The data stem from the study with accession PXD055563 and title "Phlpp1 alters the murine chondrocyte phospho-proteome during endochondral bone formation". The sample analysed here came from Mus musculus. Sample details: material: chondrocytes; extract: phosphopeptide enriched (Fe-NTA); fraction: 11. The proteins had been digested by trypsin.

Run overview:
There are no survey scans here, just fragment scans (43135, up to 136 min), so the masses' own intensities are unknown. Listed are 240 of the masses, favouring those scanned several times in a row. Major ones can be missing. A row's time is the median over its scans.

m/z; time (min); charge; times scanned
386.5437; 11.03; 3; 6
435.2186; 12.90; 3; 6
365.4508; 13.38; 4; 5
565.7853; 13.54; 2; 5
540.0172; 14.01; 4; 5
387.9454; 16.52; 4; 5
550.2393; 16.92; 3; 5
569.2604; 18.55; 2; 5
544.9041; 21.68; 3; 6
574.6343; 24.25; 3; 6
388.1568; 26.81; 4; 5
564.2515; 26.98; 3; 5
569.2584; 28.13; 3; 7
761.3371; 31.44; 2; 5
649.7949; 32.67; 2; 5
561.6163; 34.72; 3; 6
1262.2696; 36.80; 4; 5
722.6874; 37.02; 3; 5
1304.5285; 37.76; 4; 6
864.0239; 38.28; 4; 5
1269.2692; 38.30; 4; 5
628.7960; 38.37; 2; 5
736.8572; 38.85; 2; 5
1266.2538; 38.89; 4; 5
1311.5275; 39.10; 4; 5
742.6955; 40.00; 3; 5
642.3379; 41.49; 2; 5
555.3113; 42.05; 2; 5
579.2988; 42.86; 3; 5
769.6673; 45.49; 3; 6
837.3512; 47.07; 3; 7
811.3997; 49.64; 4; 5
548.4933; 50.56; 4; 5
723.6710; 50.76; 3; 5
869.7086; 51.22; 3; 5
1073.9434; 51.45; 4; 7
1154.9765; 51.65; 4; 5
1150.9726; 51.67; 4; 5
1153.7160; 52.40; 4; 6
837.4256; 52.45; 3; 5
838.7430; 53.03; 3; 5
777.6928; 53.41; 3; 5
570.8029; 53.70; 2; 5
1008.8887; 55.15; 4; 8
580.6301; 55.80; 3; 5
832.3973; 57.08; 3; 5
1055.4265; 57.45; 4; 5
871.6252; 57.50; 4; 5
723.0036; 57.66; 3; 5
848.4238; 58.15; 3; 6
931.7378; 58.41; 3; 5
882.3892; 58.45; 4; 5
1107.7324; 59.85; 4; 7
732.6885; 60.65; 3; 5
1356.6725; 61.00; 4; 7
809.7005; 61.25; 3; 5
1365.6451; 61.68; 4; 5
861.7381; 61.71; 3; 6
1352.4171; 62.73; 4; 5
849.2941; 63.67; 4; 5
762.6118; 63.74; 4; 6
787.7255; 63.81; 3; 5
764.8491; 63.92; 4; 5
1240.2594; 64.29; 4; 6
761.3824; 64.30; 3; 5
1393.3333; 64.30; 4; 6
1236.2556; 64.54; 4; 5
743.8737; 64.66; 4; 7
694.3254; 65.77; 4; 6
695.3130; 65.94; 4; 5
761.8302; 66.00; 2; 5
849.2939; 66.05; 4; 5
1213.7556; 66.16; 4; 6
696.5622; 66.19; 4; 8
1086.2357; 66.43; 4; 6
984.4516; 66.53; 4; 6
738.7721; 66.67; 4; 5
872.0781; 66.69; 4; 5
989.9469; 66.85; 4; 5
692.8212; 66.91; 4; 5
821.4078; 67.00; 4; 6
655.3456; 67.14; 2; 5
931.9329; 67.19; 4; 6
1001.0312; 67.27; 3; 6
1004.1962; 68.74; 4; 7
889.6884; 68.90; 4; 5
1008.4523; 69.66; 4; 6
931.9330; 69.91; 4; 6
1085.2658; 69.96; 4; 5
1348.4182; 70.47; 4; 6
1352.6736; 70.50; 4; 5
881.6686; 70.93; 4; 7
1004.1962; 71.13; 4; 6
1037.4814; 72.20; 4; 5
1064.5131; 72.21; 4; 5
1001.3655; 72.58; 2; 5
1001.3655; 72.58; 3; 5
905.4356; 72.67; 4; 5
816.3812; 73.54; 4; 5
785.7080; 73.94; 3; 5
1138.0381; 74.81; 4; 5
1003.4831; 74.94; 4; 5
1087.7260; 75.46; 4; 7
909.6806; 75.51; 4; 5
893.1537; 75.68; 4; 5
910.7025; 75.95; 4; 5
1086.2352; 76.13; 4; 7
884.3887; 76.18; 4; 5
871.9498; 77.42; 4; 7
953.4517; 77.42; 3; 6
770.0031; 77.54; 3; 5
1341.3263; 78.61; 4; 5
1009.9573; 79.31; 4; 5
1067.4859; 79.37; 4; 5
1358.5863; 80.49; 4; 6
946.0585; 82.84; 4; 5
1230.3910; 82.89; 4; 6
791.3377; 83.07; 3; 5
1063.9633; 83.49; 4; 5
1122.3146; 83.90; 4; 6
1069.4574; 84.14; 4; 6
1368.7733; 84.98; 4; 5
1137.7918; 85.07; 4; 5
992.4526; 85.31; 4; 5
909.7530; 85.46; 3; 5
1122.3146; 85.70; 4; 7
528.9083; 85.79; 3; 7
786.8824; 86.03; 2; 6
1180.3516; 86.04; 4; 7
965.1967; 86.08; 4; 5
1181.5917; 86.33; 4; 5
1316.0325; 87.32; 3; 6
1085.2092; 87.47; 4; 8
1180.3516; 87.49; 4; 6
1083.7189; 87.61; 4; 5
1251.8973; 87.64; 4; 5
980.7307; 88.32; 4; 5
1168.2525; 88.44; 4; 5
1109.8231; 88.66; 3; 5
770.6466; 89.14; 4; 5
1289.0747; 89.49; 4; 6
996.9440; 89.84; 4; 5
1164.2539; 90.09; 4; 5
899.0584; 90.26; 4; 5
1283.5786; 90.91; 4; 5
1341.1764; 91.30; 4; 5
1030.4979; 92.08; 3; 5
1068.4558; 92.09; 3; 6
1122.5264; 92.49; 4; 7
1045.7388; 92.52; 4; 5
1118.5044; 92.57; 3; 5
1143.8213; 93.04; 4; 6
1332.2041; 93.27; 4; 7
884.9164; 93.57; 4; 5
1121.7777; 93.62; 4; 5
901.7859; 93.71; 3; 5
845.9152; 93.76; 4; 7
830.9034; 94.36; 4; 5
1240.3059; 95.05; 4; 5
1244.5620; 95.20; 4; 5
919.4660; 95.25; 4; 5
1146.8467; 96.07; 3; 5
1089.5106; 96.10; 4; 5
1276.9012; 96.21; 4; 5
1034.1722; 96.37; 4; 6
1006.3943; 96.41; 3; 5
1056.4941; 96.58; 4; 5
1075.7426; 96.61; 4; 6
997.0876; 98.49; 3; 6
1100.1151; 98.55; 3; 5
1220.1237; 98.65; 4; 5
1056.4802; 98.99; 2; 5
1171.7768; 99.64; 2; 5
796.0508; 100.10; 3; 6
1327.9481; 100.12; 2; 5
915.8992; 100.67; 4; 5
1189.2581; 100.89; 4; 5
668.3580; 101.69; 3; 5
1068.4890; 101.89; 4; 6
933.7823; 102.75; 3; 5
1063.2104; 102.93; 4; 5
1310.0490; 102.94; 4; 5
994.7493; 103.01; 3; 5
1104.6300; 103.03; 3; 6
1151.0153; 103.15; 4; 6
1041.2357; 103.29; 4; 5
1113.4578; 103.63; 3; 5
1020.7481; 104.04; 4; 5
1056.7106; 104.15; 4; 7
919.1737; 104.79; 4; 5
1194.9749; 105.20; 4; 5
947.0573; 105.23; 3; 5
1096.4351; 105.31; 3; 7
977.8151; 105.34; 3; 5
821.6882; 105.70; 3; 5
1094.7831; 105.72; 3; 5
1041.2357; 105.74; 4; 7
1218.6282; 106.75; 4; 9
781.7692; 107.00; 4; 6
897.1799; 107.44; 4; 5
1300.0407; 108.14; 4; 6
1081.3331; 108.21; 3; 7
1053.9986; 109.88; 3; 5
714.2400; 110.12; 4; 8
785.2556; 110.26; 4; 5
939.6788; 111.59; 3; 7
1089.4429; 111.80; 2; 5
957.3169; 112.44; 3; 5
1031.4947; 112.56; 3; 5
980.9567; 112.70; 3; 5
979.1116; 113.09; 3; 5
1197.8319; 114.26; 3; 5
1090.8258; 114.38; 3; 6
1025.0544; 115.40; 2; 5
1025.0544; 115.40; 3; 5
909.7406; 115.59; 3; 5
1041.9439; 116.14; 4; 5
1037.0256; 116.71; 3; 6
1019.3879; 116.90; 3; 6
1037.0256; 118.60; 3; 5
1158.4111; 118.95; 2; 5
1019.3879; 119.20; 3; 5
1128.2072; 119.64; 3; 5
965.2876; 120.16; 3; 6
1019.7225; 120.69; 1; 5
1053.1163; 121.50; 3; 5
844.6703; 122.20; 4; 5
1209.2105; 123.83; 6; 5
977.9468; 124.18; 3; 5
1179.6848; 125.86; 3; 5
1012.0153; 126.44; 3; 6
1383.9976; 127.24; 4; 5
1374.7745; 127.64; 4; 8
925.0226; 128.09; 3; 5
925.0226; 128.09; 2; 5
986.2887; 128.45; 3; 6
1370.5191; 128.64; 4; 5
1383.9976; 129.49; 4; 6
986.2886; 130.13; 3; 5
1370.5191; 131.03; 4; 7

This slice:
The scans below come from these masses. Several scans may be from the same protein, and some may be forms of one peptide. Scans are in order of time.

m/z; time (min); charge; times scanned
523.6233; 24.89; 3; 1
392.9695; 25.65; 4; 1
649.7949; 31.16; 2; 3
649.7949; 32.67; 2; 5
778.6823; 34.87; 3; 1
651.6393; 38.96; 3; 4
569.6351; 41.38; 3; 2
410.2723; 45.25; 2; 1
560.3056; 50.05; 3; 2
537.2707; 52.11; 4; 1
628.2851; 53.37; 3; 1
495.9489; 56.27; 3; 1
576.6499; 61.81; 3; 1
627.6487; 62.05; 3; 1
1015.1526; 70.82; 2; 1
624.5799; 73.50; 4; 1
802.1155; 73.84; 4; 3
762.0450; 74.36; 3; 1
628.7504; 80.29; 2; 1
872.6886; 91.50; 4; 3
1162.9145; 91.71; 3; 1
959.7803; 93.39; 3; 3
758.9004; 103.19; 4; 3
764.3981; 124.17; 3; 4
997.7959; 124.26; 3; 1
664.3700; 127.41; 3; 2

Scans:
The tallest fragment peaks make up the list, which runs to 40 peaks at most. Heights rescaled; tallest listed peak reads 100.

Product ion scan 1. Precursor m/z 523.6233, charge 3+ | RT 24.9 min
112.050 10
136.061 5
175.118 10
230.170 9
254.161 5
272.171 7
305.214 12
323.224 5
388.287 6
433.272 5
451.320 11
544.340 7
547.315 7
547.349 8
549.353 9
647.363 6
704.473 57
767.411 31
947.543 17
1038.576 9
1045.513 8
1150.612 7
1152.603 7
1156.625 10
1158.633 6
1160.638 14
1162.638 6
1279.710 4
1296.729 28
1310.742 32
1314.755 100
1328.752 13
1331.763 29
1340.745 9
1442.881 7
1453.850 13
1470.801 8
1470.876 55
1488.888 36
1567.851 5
Top hit: [TMTpro]-QNHT[Phospho]PRK[TMTpro]
P(correct): 0.95
From: Non-POU domain-containing octamer-binding protein (Nono, Q99K48)
Assignments: 305.214 = cleaved tag | 433.272 = b1 | 451.320 = y1 | 547.315 = b2 | 704.473 = y3 | 767.411 = b4-H3PO4

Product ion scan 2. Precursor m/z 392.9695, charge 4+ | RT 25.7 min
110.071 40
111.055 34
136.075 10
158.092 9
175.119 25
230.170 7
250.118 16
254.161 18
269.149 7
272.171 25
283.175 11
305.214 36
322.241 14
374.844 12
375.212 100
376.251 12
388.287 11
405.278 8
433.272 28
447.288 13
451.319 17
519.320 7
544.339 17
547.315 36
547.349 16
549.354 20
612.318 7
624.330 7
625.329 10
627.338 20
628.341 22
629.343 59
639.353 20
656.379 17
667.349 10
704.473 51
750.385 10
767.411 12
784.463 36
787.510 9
The same neutral mass as scan 1, at another charge. Recurring here: scan 1's b1, b2, y1 and y3.
Top hit: [TMTpro]-QNHT[Phospho]PRK[TMTpro]
P(correct): 0.99
From: Non-POU domain-containing octamer-binding protein (Nono, Q99K48)
Assignments: 110.071 = imm. H | 305.214 = cleaved tag | 405.278 = a1 | 433.272 = b1 | 451.319 = y1 | 519.320 = a2 | 547.315 = b2 | 656.379 = a3 | 667.349 = b3-NH3 | 704.473 = y3 | 767.411 = b4-H3PO4 | 787.510 = y4-H3PO4

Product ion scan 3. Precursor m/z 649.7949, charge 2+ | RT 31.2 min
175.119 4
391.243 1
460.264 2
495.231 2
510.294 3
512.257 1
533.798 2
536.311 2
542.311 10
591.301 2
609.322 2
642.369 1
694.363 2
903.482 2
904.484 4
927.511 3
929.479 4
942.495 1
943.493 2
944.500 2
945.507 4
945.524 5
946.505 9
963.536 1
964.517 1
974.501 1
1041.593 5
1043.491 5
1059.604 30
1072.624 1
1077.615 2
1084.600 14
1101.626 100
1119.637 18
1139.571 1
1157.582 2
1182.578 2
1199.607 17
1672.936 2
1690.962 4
Top hit: [TMTpro]-S[Phospho]SLS[Phospho]RER
P(correct): 0.60
Also possible: [TMTpro]-SS[Phospho]LS[Phospho]RER, probability 0.20; [TMTpro]-S[Phospho]S[Phospho]LSRER, probability 0.10
From: Eukaryotic translation initiation factor 4 gamma 1 (Eif4g1, Q6NZJ6)
Assignments (best match): 175.119 = y1 | 460.264 = y3 | 642.369 = y5-H3PO4

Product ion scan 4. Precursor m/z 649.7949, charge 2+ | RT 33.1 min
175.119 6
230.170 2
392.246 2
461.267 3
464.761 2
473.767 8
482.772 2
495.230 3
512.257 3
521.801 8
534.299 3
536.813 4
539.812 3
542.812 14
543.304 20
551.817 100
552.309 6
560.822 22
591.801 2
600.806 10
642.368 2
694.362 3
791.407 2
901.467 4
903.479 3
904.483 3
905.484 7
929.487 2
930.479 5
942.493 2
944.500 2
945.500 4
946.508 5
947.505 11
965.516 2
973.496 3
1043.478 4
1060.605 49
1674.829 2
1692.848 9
Top hit: [TMTpro]-SS[Phospho]LS[Phospho]RER
P(correct): 0.85
Also possible: [TMTpro]-S[Phospho]SLS[Phospho]RER, probability 0.05
From: Eukaryotic translation initiation factor 4 gamma 1 (Eif4g1, Q6NZJ6)
Assignments (best match): 175.119 = y1 | 392.246 = b1 | 461.267 = b2-H3PO4 | 600.806 = parent-H3PO4++ | 642.368 = y5-H3PO4

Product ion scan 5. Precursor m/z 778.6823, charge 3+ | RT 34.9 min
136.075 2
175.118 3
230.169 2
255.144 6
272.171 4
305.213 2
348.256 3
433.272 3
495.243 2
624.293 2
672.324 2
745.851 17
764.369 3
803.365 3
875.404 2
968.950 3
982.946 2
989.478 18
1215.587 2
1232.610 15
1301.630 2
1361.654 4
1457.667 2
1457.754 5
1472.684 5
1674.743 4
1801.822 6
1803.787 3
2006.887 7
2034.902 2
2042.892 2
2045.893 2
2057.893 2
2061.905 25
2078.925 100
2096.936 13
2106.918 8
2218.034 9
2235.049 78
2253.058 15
Top hit: [TMTpro]-QES[Phospho]DEESRPQNTNYPR
P(correct): 0.99
From: Transcription intermediary factor 1-alpha (Trim24, Q64127)
Assignments: 136.075 = imm. Y | 175.118 = y1 | 255.144 = y2-NH3 | 272.171 = y2 | 305.213 = cleaved tag | 433.272 = b1 | 495.243 = y8++ | 624.293 = b8-H3PO4++ | 672.324 = y11-H2O++ | 745.851 = y12++ | 764.369 = y6 | 803.365 = y13++ | 875.404 = b5-H3PO4 | 982.946 = b14-H3PO4++ | 989.478 = y8 | 1215.587 = y10-NH3 | 1232.610 = y10 | 1361.654 = y11 | 1472.684 = b10-H3PO4 | 1674.743 = y14-H3PO4 | 1801.822 = b13-H3PO4 | 1803.787 = y15-H3PO4

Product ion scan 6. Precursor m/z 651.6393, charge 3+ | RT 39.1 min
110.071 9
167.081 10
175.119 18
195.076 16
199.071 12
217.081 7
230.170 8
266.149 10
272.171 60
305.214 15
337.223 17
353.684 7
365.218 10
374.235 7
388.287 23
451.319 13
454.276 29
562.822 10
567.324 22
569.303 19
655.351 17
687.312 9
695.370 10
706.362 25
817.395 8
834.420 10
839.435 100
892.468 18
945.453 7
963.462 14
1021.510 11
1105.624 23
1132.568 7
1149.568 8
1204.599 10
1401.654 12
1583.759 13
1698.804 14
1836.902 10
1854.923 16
Top hit: [Acetyl]-SSENK[TMTpro]EQHDLS[Phospho]PR
P(correct): 0.99
From: Sulfate transporter (Slc26a2, Q62273)
Assignments: 110.071 = imm. H | 175.119 = y1 | 199.071 = b2-H2O | 217.081 = b2 | 272.171 = y2 | 305.214 = cleaved tag | 353.684 = y6-H3PO4++ | 454.276 = y4-H3PO4 | 569.303 = y5-H3PO4 | 706.362 = y6-H3PO4 | 834.420 = y7-H3PO4 | 892.468 = b5 | 963.462 = y8-H3PO4 | 1021.510 = b6 | 1149.568 = b7 | 1401.654 = b9 | 1583.759 = b11-H3PO4

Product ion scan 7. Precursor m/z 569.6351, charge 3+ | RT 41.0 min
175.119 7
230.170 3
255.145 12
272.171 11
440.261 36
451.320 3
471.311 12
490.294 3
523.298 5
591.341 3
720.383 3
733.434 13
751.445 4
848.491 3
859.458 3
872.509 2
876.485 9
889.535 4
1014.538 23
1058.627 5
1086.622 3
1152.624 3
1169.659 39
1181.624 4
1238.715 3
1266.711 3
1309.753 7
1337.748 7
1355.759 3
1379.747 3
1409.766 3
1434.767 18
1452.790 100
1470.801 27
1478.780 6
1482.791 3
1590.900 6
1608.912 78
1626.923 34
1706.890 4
Top hit: [TMTpro]-GGATERPLT[Phospho]PAPR
P(correct): 0.99
From: Trinucleotide repeat-containing gene 18 protein (Tnrc18, Q80WC3)
Assignments: 175.119 = y1 | 255.145 = y2-NH3 | 272.171 = y2 | 440.261 = y4 | 490.294 = b3 | 523.298 = y5-H3PO4 | 591.341 = b4 | 720.383 = b5 | 733.434 = y7-H3PO4 | 848.491 = a6 | 859.458 = b6-NH3 | 876.485 = b6 | 889.535 = y8-H3PO4 | 1058.627 = a8 | 1086.622 = b8 | 1169.659 = b9-H3PO4 | 1266.711 = b10-H3PO4 | 1337.748 = b11-H3PO4 | 1706.890 = parent

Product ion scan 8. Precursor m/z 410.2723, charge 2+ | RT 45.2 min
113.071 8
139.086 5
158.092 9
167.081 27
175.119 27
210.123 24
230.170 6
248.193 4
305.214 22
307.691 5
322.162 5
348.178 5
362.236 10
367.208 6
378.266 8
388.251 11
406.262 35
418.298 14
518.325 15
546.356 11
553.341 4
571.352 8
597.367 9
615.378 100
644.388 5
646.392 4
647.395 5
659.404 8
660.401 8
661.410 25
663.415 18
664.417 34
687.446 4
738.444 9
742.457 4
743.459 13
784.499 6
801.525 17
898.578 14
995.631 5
Top hit: no reliable match

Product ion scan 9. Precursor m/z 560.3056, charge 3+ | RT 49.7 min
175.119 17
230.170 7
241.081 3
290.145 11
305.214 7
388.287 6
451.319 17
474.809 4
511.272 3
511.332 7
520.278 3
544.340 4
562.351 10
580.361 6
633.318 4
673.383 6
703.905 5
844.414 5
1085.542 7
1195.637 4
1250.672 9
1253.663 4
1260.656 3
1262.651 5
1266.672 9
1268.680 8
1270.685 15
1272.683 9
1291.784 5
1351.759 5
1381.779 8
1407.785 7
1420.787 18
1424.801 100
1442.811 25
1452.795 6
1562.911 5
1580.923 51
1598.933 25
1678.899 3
Top hit: [TMTpro]-K[TMTpro]AAS[Phospho]LTEDR
P(correct): 0.90
From: Eukaryotic translation initiation factor 4 gamma 1 (Eif4g1, Q6NZJ6)
Assignments: 175.119 = y1 | 290.145 = y2 | 305.214 = cleaved tag | 474.809 = b4-H3PO4++ | 633.318 = y5 | 703.905 = b8-H3PO4++ | 844.414 = y8-H3PO4 | 1291.784 = b7-H3PO4 | 1678.899 = parent

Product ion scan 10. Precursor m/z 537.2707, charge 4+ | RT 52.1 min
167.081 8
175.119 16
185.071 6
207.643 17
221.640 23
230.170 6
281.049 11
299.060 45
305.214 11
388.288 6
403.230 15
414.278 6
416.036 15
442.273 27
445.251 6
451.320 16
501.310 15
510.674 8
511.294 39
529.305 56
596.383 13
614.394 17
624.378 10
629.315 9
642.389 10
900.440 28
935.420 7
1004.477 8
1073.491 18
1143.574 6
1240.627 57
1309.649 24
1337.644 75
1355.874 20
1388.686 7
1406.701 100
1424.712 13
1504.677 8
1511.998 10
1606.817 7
Top hit: [TMTpro]-HSLPS[Phospho]PSRPGVEDVER
P(correct): 0.99
From: Centromere protein T (Cenpt, Q3TJM4)
Assignments: 175.119 = y1 | 221.640 = b1++ | 305.214 = cleaved tag | 403.230 = y3 | 414.278 = a1 | 442.273 = b1 | 501.310 = a2 | 511.294 = b2-H2O | 529.305 = b2 | 614.394 = a3 | 624.378 = b3-H2O | 642.389 = b3 | 900.440 = y8 | 1143.574 = y10 | 1240.627 = y11 | 1309.649 = y12-H3PO4 | 1406.701 = y13-H3PO4 | 1504.677 = y13 | 1606.817 = y15-H3PO4

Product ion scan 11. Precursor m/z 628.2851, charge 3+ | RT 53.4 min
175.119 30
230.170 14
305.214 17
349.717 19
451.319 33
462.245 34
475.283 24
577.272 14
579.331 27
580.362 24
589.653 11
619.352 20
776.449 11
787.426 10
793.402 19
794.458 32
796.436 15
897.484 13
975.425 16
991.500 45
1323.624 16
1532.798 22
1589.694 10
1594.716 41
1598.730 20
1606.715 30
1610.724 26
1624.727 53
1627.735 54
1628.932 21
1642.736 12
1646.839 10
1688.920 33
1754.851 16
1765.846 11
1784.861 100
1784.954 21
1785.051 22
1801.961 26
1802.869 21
Top hit: [TMTpro]-GS[Phospho]SFQSGRDDTWR
P(correct): 0.45
Also possible: [TMTpro]-GSS[Phospho]FQSGRDDTWR, probability 0.45
From: Exocyst complex component 2 (Exoc2, Q9D4H1)
Assignments (best match): 175.119 = y1 | 305.214 = cleaved tag | 462.245 = y3 | 577.272 = y4 | 793.402 = b5-H3PO4 | 975.425 = y8-NH3 | 1323.624 = b10-H3PO4 | 1610.724 = b12-H3PO4

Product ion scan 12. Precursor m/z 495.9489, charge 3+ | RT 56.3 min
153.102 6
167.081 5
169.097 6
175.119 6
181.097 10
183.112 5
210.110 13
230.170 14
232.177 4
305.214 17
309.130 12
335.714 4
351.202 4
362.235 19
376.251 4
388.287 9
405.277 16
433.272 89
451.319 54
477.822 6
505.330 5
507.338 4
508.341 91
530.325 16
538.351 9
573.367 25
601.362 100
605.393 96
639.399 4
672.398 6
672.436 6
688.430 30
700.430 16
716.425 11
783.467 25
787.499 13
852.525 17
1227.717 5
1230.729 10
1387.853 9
Top hit: [TMTpro]-GAPAVT[Phospho]PGK[TMTpro]
P(correct): 0.99
From: Treacle protein (Tcof1, O08784)
Assignments: 169.097 = int AP | 305.214 = cleaved tag | 362.235 = b1 | 405.277 = a2 | 433.272 = b2 | 451.319 = y1 | 508.341 = y2 | 530.325 = b3 | 573.367 = a4 | 601.362 = b4 | 605.393 = y3 | 672.436 = a5 | 688.430 = y4-H3PO4 | 700.430 = b5 | 783.467 = b6-H3PO4 | 787.499 = y5-H3PO4

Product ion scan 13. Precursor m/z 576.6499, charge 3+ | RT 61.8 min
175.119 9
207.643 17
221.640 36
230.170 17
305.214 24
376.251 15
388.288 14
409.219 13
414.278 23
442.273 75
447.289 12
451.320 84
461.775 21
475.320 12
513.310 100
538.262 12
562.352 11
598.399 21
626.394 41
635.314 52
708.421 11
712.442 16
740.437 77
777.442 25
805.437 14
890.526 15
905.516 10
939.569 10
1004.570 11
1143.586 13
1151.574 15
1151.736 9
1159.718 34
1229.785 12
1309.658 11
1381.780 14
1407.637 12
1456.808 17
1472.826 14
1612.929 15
Top hit: [TMTpro]-HALNLS[Phospho]QEK[TMTpro]
P(correct): 0.99
From: Breast cancer type 1 susceptibility protein homolog (Brca1, P48754)
Assignments: 221.640 = b1++ | 305.214 = cleaved tag | 414.278 = a1 | 442.273 = b1 | 451.320 = y1 | 461.775 = b6-H3PO4++ | 513.310 = b2 | 562.352 = y2-H2O | 598.399 = a3 | 626.394 = b3 | 708.421 = y3 | 712.442 = a4 | 740.437 = b4 | 777.442 = y4-H3PO4 | 890.526 = y5-H3PO4 | 1004.570 = y6-H3PO4

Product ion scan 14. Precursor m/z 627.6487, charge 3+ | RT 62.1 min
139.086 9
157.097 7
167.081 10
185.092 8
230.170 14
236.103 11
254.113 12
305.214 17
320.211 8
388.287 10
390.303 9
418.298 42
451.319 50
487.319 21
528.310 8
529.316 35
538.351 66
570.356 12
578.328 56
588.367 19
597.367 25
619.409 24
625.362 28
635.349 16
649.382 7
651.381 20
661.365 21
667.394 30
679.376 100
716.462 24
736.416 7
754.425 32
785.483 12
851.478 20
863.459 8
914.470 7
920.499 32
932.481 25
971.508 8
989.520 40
Top hit: [TMTpro]-IC[Carbamidomethyl]TPSS[Phospho]PSESK[TMTpro]
P(correct): 0.98
From: Caspase-12 (Casp12, O08736)
Assignments: 157.097 = int PS-CO | 167.081 = int PS-H2O | 185.092 = int PS | 305.214 = cleaved tag | 390.303 = a1 | 418.298 = b1 | 451.319 = y1 | 538.351 = y2 | 578.328 = b2 | 649.382 = y3-H2O | 651.381 = a3 | 661.365 = b3-H2O | 667.394 = y3 | 679.376 = b3 | 736.416 = y4-H2O | 754.425 = y4 | 851.478 = y5 | 863.459 = b5 | 920.499 = y6-H3PO4 | 932.481 = b6-H3PO4

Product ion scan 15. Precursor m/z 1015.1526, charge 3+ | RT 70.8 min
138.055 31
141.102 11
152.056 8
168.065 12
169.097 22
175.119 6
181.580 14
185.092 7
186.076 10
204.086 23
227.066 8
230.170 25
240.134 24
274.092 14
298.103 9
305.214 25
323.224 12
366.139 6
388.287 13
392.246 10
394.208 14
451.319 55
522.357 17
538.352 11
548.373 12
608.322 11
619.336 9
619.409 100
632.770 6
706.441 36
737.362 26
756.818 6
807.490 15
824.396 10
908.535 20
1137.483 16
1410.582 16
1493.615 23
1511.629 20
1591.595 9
Top hit: [TMTpro]-SSEESES[Phospho]DSGETPAAATLTTSPAK[TMTpro] at M+2
P(correct): 0.80
Also possible: [TMTpro]-SSEESESDS[Phospho]GETPAAATLTTSPAK[TMTpro] at M+2, probability 0.10
From: Treacle protein (Tcof1, O08784)
Assignments (best match): 141.102 = int PA-CO | 169.097 = int PA | 185.092 = int SP | 240.134 = int PAA | 305.214 = cleaved tag | 392.246 = b1 | 451.319 = y1 | 522.357 = y2 | 608.322 = b3 | 619.409 = y3 | 706.441 = y4 | 737.362 = b4 | 807.490 = y5 | 824.396 = b5 | 908.535 = y6 | 1137.483 = b8-H3PO4 | 1410.582 = b11-H3PO4 | 1511.629 = b12-H3PO4 | 1591.595 = b12-H2O

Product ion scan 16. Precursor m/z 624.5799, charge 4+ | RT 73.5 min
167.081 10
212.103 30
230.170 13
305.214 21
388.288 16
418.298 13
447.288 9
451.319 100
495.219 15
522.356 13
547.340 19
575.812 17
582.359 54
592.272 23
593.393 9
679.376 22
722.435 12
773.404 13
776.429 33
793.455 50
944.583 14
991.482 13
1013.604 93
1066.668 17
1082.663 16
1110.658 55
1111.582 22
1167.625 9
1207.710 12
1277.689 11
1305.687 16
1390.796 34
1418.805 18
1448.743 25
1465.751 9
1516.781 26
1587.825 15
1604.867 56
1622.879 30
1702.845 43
Top hit: [TMTpro]-IELQRS[Phospho]PPPNADPNMK[TMTpro]
P(correct): 0.99
From: Far upstream element-binding protein 1 (Fubp1, Q91WJ8)
Assignments: 212.103 = int PN | 305.214 = cleaved tag | 418.298 = b1 | 451.319 = y1 | 495.219 = int PPNAD | 547.340 = b2 | 582.359 = y2 | 592.272 = int PPPNAD | 679.376 = y3-NH3 | 776.429 = y4-NH3 | 793.455 = y4 | 944.583 = b5 | 1013.604 = b6-H3PO4 | 1110.658 = b7-H3PO4 | 1111.582 = b6 | 1207.710 = b8-H3PO4 | 1277.689 = a8 | 1305.687 = b8 | 1418.805 = b10-H3PO4 | 1516.781 = b10 | 1587.825 = b11 | 1604.867 = b12-H3PO4 | 1702.845 = b12

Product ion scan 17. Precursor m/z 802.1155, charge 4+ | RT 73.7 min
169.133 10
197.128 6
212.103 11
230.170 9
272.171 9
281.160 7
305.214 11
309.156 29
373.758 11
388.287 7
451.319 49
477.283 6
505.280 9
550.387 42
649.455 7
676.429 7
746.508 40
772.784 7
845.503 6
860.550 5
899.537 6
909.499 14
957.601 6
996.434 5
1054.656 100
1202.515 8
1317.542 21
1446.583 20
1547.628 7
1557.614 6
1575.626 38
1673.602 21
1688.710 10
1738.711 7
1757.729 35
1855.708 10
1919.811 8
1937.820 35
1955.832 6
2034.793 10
Top hit: [TMTpro]-SNSQC[Carbamidomethyl]DS[Phospho]HDEEIS[Phospho]PTPPNPVVK[TMTpro]
P(correct): 0.65
Also possible: [TMTpro]-SNS[Phospho]QC[Carbamidomethyl]DSHDEEIS[Phospho]PTPPNPVVK[TMTpro], probability 0.10; [TMTpro]-S[Phospho]NSQC[Carbamidomethyl]DSHDEEIS[Phospho]PTPPNPVVK[TMTpro], probability 0.10; [TMTpro]-SNSQC[Carbamidomethyl]DS[Phospho]HDEEISPT[Phospho]PPNPVVK[TMTpro], probability 0.05
From: cAMP-dependent protein kinase type I-beta regulatory subunit (Prkar1b, P12849)
Assignments (best match): 169.133 = int PV-CO | 197.128 = int PV | 212.103 = int PN | 305.214 = cleaved tag | 309.156 = int PPN | 373.758 = y4++ | 451.319 = y1 | 505.280 = int PPNPV | 550.387 = y2 | 649.455 = y3 | 746.508 = y4 | 772.784 = b10++ | 860.550 = y5 | 957.601 = y6 | 996.434 = b6 | 1054.656 = y7 | 1202.515 = b8-H3PO4 | 1317.542 = b9-H3PO4 | 1446.583 = b10-H3PO4 | 1575.626 = b11-H3PO4 | 1673.602 = b11 | 1688.710 = b12-H3PO4 | 1855.708 = b13-H3PO4

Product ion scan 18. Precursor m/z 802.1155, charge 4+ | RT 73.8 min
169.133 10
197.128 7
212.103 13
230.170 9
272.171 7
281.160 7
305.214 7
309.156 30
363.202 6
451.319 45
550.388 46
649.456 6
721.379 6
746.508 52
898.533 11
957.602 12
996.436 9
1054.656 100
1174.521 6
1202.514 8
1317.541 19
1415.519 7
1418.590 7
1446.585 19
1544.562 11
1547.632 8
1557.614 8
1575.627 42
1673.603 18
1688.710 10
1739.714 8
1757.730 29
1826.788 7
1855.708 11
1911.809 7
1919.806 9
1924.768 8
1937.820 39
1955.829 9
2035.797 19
Top hit: [TMTpro]-SNSQC[Carbamidomethyl]DS[Phospho]HDEEIS[Phospho]PTPPNPVVK[TMTpro]
P(correct): 0.90
Also possible: [TMTpro]-SNSQC[Carbamidomethyl]DS[Phospho]HDEEISPT[Phospho]PPNPVVK[TMTpro], probability 0.05
From: cAMP-dependent protein kinase type I-beta regulatory subunit (Prkar1b, P12849)
Assignments (best match): 169.133 = int PV-CO | 197.128 = int PV | 212.103 = int PN | 305.214 = cleaved tag | 309.156 = int PPN | 451.319 = y1 | 550.388 = y2 | 649.456 = y3 | 721.379 = b4 | 746.508 = y4 | 957.602 = y6 | 996.436 = b6 | 1054.656 = y7 | 1202.514 = b8-H3PO4 | 1317.541 = b9-H3PO4 | 1415.519 = b9 | 1446.585 = b10-H3PO4 | 1544.562 = b10 | 1575.627 = b11-H3PO4 | 1673.603 = b11 | 1688.710 = b12-H3PO4 | 1855.708 = b13-H3PO4

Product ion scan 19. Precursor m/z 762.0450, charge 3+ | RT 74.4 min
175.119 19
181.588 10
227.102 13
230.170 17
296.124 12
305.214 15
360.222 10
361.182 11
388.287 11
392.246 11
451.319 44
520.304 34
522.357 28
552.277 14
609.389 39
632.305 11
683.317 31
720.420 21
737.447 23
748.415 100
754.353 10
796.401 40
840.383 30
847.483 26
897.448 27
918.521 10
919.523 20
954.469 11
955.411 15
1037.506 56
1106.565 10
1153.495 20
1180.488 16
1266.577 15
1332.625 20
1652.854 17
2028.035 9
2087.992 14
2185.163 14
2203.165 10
Top hit: [TMTpro]-SC[Carbamidomethyl]MLTGT[Phospho]PESVQSAK[TMTpro]
P(correct): 0.98
From: Far upstream element-binding protein 1 (Fubp1, Q91WJ8)
Assignments: 227.102 = int PE | 305.214 = cleaved tag | 360.222 = y4-H2O++ | 392.246 = b1 | 451.319 = y1 | 522.357 = y2 | 552.277 = b2 | 609.389 = y3 | 683.317 = b3 | 720.420 = y4-NH3 | 737.447 = y4 | 796.401 = b4 | 897.448 = b5 | 954.469 = b6 | 1037.506 = b7-H3PO4

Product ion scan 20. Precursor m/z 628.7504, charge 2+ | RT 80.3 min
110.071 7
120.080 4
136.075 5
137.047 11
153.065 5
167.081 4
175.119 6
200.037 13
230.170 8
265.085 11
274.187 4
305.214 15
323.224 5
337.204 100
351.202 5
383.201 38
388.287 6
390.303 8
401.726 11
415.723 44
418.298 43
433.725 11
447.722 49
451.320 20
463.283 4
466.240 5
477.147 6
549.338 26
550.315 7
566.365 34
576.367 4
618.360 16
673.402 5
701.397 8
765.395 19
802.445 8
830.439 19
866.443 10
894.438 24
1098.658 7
Top hit: [TMTpro]-LMS[Phospho]M[Oxidation]EMD
P(correct): 0.99
From: Prostaglandin F2 receptor negative regulator (Ptgfrn, Q9WV91)
Assignments: 265.085 = y2 | 305.214 = cleaved tag | 390.303 = a1 | 418.298 = b1 | 549.338 = b2 | 618.360 = b3-H3PO4 | 765.395 = b4-H3PO4 | 894.438 = b5-H3PO4

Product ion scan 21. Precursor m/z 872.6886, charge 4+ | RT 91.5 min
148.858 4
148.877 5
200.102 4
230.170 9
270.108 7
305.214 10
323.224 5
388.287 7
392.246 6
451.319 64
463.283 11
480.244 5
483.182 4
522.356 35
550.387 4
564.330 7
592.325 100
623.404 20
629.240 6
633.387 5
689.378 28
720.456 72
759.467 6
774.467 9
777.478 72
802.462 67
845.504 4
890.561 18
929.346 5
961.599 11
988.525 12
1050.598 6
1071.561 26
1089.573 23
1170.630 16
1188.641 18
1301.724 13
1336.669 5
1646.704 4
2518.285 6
Top hit: [TMTpro]-SAEPLAN[Deamidated]T[Phospho]VLASETEEEGNAQALGPTAK[TMTpro]
P(correct): 0.90
From: Treacle protein (Tcof1, O08784)
Assignments: 200.102 = int AQ | 305.214 = cleaved tag | 392.246 = b1 | 451.319 = y1 | 463.283 = b2 | 522.356 = y2 | 564.330 = a3 | 592.325 = b3 | 623.404 = y3 | 689.378 = b4 | 720.456 = y4 | 759.467 = y5-H2O | 774.467 = a5 | 777.478 = y5 | 802.462 = b5 | 890.561 = y6 | 961.599 = y7 | 988.525 = b7 | 1071.561 = b8-H3PO4 | 1170.630 = b9-H3PO4

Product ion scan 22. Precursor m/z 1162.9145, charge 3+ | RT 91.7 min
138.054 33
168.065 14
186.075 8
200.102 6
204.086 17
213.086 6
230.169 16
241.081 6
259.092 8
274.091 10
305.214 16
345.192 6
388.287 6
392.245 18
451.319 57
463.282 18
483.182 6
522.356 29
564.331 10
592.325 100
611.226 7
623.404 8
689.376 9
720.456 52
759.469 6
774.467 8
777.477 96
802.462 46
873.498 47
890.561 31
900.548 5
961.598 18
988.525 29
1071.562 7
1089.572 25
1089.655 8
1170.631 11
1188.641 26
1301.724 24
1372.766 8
Compared with scan 21, the neutral mass is about 1.00 Da lighter. The peaks in common include scan 21's b5, y1, y2, y3, y4, y5, y6 and y7.
Top hit: [TMTpro]-SAEPLANTVLAS[Phospho]ETEEEGNAQALGPTAK[TMTpro]
P(correct): 0.55
Also possible: [TMTpro]-SAEPLANTVLASET[Phospho]EEEGNAQALGPTAK[TMTpro], probability 0.20; [TMTpro]-SAEPLANT[Phospho]VLASETEEEGNAQALGPTAK[TMTpro], probability 0.15
From: Treacle protein (Tcof1, O08784)
Assignments (best match): 200.102 = int AQ | 241.081 = int EE-H2O | 259.092 = int EE | 305.214 = cleaved tag | 392.245 = b1 | 451.319 = y1 | 463.282 = b2 | 522.356 = y2 | 564.331 = a3 | 592.325 = b3 | 623.404 = y3 | 689.376 = b4 | 720.456 = y4 | 759.469 = y5-H2O | 774.467 = a5 | 777.477 = y5 | 802.462 = b5 | 873.498 = b6 | 890.561 = y6 | 961.598 = y7 | 1071.562 = b8-NH3 | 1089.655 = y8 | 1170.631 = b9-NH3

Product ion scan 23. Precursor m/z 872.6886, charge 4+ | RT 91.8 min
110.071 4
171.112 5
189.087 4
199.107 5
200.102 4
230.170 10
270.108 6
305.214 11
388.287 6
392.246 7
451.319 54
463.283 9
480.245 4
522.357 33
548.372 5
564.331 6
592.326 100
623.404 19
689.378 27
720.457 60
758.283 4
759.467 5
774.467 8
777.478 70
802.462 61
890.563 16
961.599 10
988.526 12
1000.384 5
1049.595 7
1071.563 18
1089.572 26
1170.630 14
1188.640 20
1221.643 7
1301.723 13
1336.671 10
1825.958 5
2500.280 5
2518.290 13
Same precursor as scan 21 and at about the same time. Recurring here: that scan's b7, y1, y2, y3, y4, y5, y6 and y7.
Top hit: [TMTpro]-SAEPLAN[Deamidated]T[Phospho]VLASETEEEGNAQALGPTAK[TMTpro]
P(correct): 0.90
From: Treacle protein (Tcof1, O08784)
Assignments: 171.112 = int LG | 199.107 = int PT | 200.102 = int AQ | 305.214 = cleaved tag | 392.246 = b1 | 451.319 = y1 | 463.283 = b2 | 522.357 = y2 | 564.331 = a3 | 592.326 = b3 | 623.404 = y3 | 689.378 = b4 | 720.457 = y4 | 759.467 = y5-H2O | 774.467 = a5 | 777.478 = y5 | 802.462 = b5 | 890.563 = y6 | 961.599 = y7 | 988.526 = b7 | 1071.563 = b8-H3PO4 | 1170.630 = b9-H3PO4

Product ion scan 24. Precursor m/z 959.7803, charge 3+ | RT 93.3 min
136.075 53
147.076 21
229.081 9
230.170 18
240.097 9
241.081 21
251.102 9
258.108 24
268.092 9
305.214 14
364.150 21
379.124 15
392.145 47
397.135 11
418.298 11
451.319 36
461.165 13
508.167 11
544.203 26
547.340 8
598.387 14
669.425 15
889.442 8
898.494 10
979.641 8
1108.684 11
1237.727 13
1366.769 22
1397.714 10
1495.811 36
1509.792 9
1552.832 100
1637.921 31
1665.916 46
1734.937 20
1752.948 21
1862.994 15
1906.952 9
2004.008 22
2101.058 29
Top hit: [Acetyl]-ADYS[Phospho]TVPPPSSGSAGGGGGGVVNDAFK[TMTpro]
P(correct): 0.20
Also possible: [Acetyl]-ADYSTVPPPS[Phospho]SGSAGGGGGGVVNDAFK[TMTpro], probability 0.20; [Acetyl]-ADYSTVPPPSS[Phospho]GSAGGGGGGVVNDAFK[TMTpro], probability 0.15; [Acetyl]-ADYST[Phospho]VPPPSSGSAGGGGGGVVNDAFK[TMTpro], probability 0.15
From: Far upstream element-binding protein 1 (Fubp1, Q91WJ8), if the peptide is right
Assignments (best match): 136.075 = imm. Y | 229.081 = b2 | 305.214 = cleaved tag | 364.150 = a3 | 392.145 = b3 | 451.319 = y1 | 461.165 = b4-H3PO4 | 598.387 = y2 | 669.425 = y3 | 898.494 = y5 | 1509.792 = y14 | 1906.952 = y19-H2O | 2004.008 = y20-H2O | 2101.058 = y21-H2O

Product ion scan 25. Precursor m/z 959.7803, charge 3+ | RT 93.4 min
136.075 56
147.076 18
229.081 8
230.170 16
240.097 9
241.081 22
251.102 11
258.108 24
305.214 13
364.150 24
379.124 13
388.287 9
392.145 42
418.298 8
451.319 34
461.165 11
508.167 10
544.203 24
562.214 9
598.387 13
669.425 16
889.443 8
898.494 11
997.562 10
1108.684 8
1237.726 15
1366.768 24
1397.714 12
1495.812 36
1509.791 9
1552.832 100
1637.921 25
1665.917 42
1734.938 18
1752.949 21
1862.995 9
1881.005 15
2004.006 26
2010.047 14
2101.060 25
Top hit: [Acetyl]-ADYST[Phospho]VPPPSSGSAGGGGGGVVNDAFK[TMTpro]
P(correct): 0.25
Also possible: [Acetyl]-ADYS[Phospho]TVPPPSSGSAGGGGGGVVNDAFK[TMTpro], probability 0.20; [Acetyl]-ADYSTVPPPS[Phospho]SGSAGGGGGGVVNDAFK[TMTpro], probability 0.20; [Acetyl]-ADYSTVPPPSS[Phospho]GSAGGGGGGVVNDAFK[TMTpro], probability 0.15
From: Far upstream element-binding protein 1 (Fubp1, Q91WJ8), if the peptide is right
Assignments (best match): 136.075 = imm. Y | 229.081 = b2 | 305.214 = cleaved tag | 364.150 = a3 | 392.145 = b3 | 451.319 = y1 | 461.165 = b4-H2O | 562.214 = b5-H3PO4 | 598.387 = y2 | 669.425 = y3 | 898.494 = y5 | 997.562 = y6 | 1509.791 = y14 | 2004.006 = y20-H2O | 2101.060 = y21-H2O

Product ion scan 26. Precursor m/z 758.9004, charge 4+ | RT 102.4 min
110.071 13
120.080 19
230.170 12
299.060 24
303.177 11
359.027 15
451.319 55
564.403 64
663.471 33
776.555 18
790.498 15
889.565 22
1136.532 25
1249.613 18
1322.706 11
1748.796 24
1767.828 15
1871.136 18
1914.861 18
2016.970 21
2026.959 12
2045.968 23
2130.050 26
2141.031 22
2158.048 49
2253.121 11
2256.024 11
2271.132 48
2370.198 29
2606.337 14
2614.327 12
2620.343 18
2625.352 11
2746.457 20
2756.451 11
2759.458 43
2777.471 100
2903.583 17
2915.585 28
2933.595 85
Top hit: [TMTpro]-TS[Phospho]SEEEDNRREEPSLLLVLK[TMTpro]
P(correct): 0.40
Also possible: [TMTpro]-TSS[Phospho]EEEDNRREEPSLLLVLK[TMTpro], probability 0.25; [TMTpro]-T[Phospho]SSEEEDNRREEPSLLLVLK[TMTpro], probability 0.25
From: Inositol hexakisphosphate and diphosphoinositol-pentakisphosphate kinase 2 (Ppip5k2, Q6ZQB6)
Assignments (best match): 451.319 = y1 | 564.403 = y2 | 663.471 = y3 | 776.555 = y4 | 1748.796 = b12-H3PO4 | 1871.136 = y13 | 2045.968 = b15-H3PO4

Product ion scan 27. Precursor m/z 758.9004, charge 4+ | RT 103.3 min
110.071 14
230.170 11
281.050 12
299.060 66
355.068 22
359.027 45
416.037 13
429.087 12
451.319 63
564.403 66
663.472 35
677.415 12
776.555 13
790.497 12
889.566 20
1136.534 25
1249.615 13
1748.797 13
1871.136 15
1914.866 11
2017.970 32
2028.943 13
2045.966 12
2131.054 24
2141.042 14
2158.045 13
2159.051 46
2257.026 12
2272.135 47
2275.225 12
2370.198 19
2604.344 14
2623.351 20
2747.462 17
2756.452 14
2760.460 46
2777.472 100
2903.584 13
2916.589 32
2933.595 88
Top hit: [TMTpro]-TS[Phospho]SEEEDNRREEPSLLLVLK[TMTpro]
P(correct): 0.40
Also possible: [TMTpro]-TSS[Phospho]EEEDNRREEPSLLLVLK[TMTpro], probability 0.25; [TMTpro]-T[Phospho]SSEEEDNRREEPSLLLVLK[TMTpro], probability 0.25
From: Inositol hexakisphosphate and diphosphoinositol-pentakisphosphate kinase 2 (Ppip5k2, Q6ZQB6)
Assignments (best match): 451.319 = y1 | 564.403 = y2 | 663.472 = y3 | 776.555 = y4 | 1748.797 = b12-H3PO4 | 1871.136 = y13 | 2045.966 = b15-H3PO4 | 2159.051 = b16-H3PO4 | 2257.026 = b16 | 2272.135 = b17-H3PO4

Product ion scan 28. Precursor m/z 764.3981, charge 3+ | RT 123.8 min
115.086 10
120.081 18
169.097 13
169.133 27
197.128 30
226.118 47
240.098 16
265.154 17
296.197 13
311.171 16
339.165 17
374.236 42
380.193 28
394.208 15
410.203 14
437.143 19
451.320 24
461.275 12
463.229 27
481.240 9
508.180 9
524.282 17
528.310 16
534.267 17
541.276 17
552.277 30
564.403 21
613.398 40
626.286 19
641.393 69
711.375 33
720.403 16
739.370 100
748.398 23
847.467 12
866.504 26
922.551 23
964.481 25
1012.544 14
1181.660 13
Top hit: [TMTpro]-S[Phospho]PGLPQPAFPPGQTAPVVF
P(correct): 0.90
From: Eukaryotic translation initiation factor 4 gamma 1 (Eif4g1, Q6NZJ6)
Assignments: 120.081 = imm. F | 265.154 = y2 | 296.197 = int PVV | 380.193 = int PPGQ | 394.208 = int PQPA | 461.275 = y4 | 481.240 = int PPGQT | 528.310 = b3-H3PO4 | 541.276 = int PQPAF | 552.277 = int PPGQTA | 626.286 = b3 | 641.393 = b4-H3PO4 | 711.375 = a4 | 739.370 = b4 | 866.504 = b6-H3PO4 | 964.481 = b6 | 1012.544 = y10 | 1181.660 = b9-H3PO4

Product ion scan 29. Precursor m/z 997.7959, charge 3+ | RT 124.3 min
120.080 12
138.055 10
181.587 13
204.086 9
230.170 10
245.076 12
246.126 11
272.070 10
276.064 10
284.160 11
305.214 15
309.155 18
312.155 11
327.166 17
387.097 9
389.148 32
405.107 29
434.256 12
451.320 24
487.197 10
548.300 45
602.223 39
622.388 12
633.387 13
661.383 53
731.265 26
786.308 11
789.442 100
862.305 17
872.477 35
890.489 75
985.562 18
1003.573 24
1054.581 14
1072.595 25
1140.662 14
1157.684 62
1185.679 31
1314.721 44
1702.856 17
Top hit: [TMTpro]-ENLQTIS[Phospho]LEC[Carbamidomethyl]LDVPTQC[Carbamidomethyl]DEMVI
P(correct): 0.90
From: Putative P2Y purinoceptor 10 (P2ry10b, Q8BY68)
Assignments: 245.076 = int DE | 276.064 = int C[Carbamidomethyl]D | 305.214 = cleaved tag | 309.155 = int PTQ-H2O | 312.155 = int DVP | 327.166 = int PTQ | 387.097 = int C[Carbamidomethyl]DE-H2O | 389.148 = int C[Carbamidomethyl]LD | 405.107 = int C[Carbamidomethyl]DE | 434.256 = b1 | 487.197 = int PTQC[Carbamidomethyl] | 548.300 = b2 | 602.223 = int PTQC[Carbamidomethyl]D | 633.387 = a3 | 661.383 = b3 | 731.265 = int PTQC[Carbamidomethyl]DE | 789.442 = b4 | 872.477 = b5-H2O | 890.489 = b5 | 985.562 = b6-H2O | 1003.573 = b6 | 1072.595 = b7-H3PO4 | 1185.679 = b8-H3PO4 | 1314.721 = b9-H3PO4 | 1702.856 = b12-H3PO4

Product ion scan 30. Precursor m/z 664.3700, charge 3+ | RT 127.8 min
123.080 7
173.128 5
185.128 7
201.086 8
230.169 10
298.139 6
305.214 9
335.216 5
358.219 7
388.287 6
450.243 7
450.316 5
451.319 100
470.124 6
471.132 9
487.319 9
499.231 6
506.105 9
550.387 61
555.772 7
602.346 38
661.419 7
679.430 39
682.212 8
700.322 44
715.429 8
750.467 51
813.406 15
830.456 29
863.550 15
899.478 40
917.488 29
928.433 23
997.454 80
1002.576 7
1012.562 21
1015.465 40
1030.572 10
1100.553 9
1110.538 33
Top hit: [TMTpro]-S[Phospho]LDLDSIIAEVK[TMTpro]
P(correct): 0.99
From: Keratin, type II cytoskeletal 1 (KRT1, P04264, Homo sapiens) (or a close relative), a common contaminant
Assignments: 185.128 = int IA | 201.086 = int AE | 305.214 = cleaved tag | 451.319 = y1 | 487.319 = b2-H3PO4 | 550.387 = y2 | 602.346 = b3-H3PO4 | 661.419 = y3-H2O | 679.430 = y3 | 700.322 = b3 | 715.429 = b4-H3PO4 | 750.467 = y4 | 813.406 = b4 | 830.456 = b5-H3PO4 | 863.550 = y5 | 917.488 = b6-H3PO4 | 928.433 = b5 | 997.454 = b6-H2O | 1015.465 = b6 | 1030.572 = b7-H3PO4 | 1110.538 = b7-H2O

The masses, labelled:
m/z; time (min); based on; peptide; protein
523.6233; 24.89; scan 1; [TMTpro]-QNHT[Phospho]PRK[TMTpro]; Nono
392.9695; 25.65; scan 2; [TMTpro]-QNHT[Phospho]PRK[TMTpro]; Nono
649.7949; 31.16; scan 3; [TMTpro]-S[Phospho]SLS[Phospho]RER (site uncertain); Eif4g1
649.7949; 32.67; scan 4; [TMTpro]-SS[Phospho]LS[Phospho]RER (site uncertain); Eif4g1
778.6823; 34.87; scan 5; [TMTpro]-QES[Phospho]DEESRPQNTNYPR; Trim24
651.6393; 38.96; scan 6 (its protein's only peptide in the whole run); [Acetyl]-SSENK[TMTpro]EQHDLS[Phospho]PR; Slc26a2 (rests on one peptide)
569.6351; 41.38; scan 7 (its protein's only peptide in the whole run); [TMTpro]-GGATERPLT[Phospho]PAPR; Tnrc18 (rests on one peptide)
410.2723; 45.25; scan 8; unknown; -
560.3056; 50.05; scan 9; [TMTpro]-K[TMTpro]AAS[Phospho]LTEDR; Eif4g1
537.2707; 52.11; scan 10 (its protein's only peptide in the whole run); [TMTpro]-HSLPS[Phospho]PSRPGVEDVER; Cenpt (rests on one peptide)
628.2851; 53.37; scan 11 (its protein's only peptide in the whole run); [TMTpro]-GS[Phospho]SFQSGRDDTWR (site uncertain); Exoc2 (rests on one peptide)
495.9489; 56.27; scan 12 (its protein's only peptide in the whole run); [TMTpro]-GAPAVT[Phospho]PGK[TMTpro]; Tcof1 (rests on one peptide)
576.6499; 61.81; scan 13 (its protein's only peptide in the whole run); [TMTpro]-HALNLS[Phospho]QEK[TMTpro]; Brca1 (rests on one peptide)
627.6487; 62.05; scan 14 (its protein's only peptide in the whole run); [TMTpro]-IC[Carbamidomethyl]TPSS[Phospho]PSESK[TMTpro]; Casp12 (rests on one peptide)
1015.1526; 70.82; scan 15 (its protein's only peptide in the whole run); [TMTpro]-SSEESES[Phospho]DSGETPAAATLTTSPAK[TMTpro] at M+2 (site uncertain); Tcof1 (rests on one peptide)
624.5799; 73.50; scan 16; [TMTpro]-IELQRS[Phospho]PPPNADPNMK[TMTpro]; Fubp1
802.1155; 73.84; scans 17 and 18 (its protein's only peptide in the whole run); [TMTpro]-SNSQC[Carbamidomethyl]DS[Phospho]HDEEIS[Phospho]PTPPNPVVK[TMTpro] (site uncertain); Prkar1b (rests on one peptide)
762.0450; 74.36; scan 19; [TMTpro]-SC[Carbamidomethyl]MLTGT[Phospho]PESVQSAK[TMTpro]; Fubp1
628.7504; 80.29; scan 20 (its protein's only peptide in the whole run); [TMTpro]-LMS[Phospho]M[Oxidation]EMD; Ptgfrn (rests on one peptide)
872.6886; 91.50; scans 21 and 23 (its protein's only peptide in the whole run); [TMTpro]-SAEPLAN[Deamidated]T[Phospho]VLASETEEEGNAQALGPTAK[TMTpro]; Tcof1 (rests on one peptide)
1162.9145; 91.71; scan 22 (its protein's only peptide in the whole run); [TMTpro]-SAEPLANTVLAS[Phospho]ETEEEGNAQALGPTAK[TMTpro] (site uncertain); Tcof1 (rests on one peptide)
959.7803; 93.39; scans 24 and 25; [Acetyl]-ADYST[Phospho]VPPPSSGSAGGGGGGVVNDAFK[TMTpro] (only a guess); Fubp1, if the peptide is right
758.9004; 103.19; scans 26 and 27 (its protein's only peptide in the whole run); [TMTpro]-TS[Phospho]SEEEDNRREEPSLLLVLK[TMTpro] (site uncertain); Ppip5k2 (rests on one peptide)
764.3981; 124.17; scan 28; [TMTpro]-S[Phospho]PGLPQPAFPPGQTAPVVF; Eif4g1
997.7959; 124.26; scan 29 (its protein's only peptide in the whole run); [TMTpro]-ENLQTIS[Phospho]LEC[Carbamidomethyl]LDVPTQC[Carbamidomethyl]DEMVI; P2ry10b (rests on one peptide)
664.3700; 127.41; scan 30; [TMTpro]-S[Phospho]LDLDSIIAEVK[TMTpro]; KRT1 of Homo sapiens (or a close relative), a contaminant

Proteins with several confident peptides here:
- Scans 3, 4, 9 and 28: 3 peptides of Eukaryotic translation initiation factor 4 gamma 1 (Eif4g1, Q6NZJ6). These scans cover residues 15-33, 1146-1152 and 1208-1216 of its 1600 residues.
- Scans 12, 15, 21, 22 and 23: 3 peptides of Treacle protein (Tcof1, O08784). These scans cover residues 158-185, 390-398 and 413-436 of its 1320 residues.
- Scans 16 and 19: 2 peptides of Far upstream element-binding protein 1 (Fubp1, Q91WJ8). These scans cover residues 143-157 and 406-421 of its 651 residues. Scans 24 and 25 may belong here too.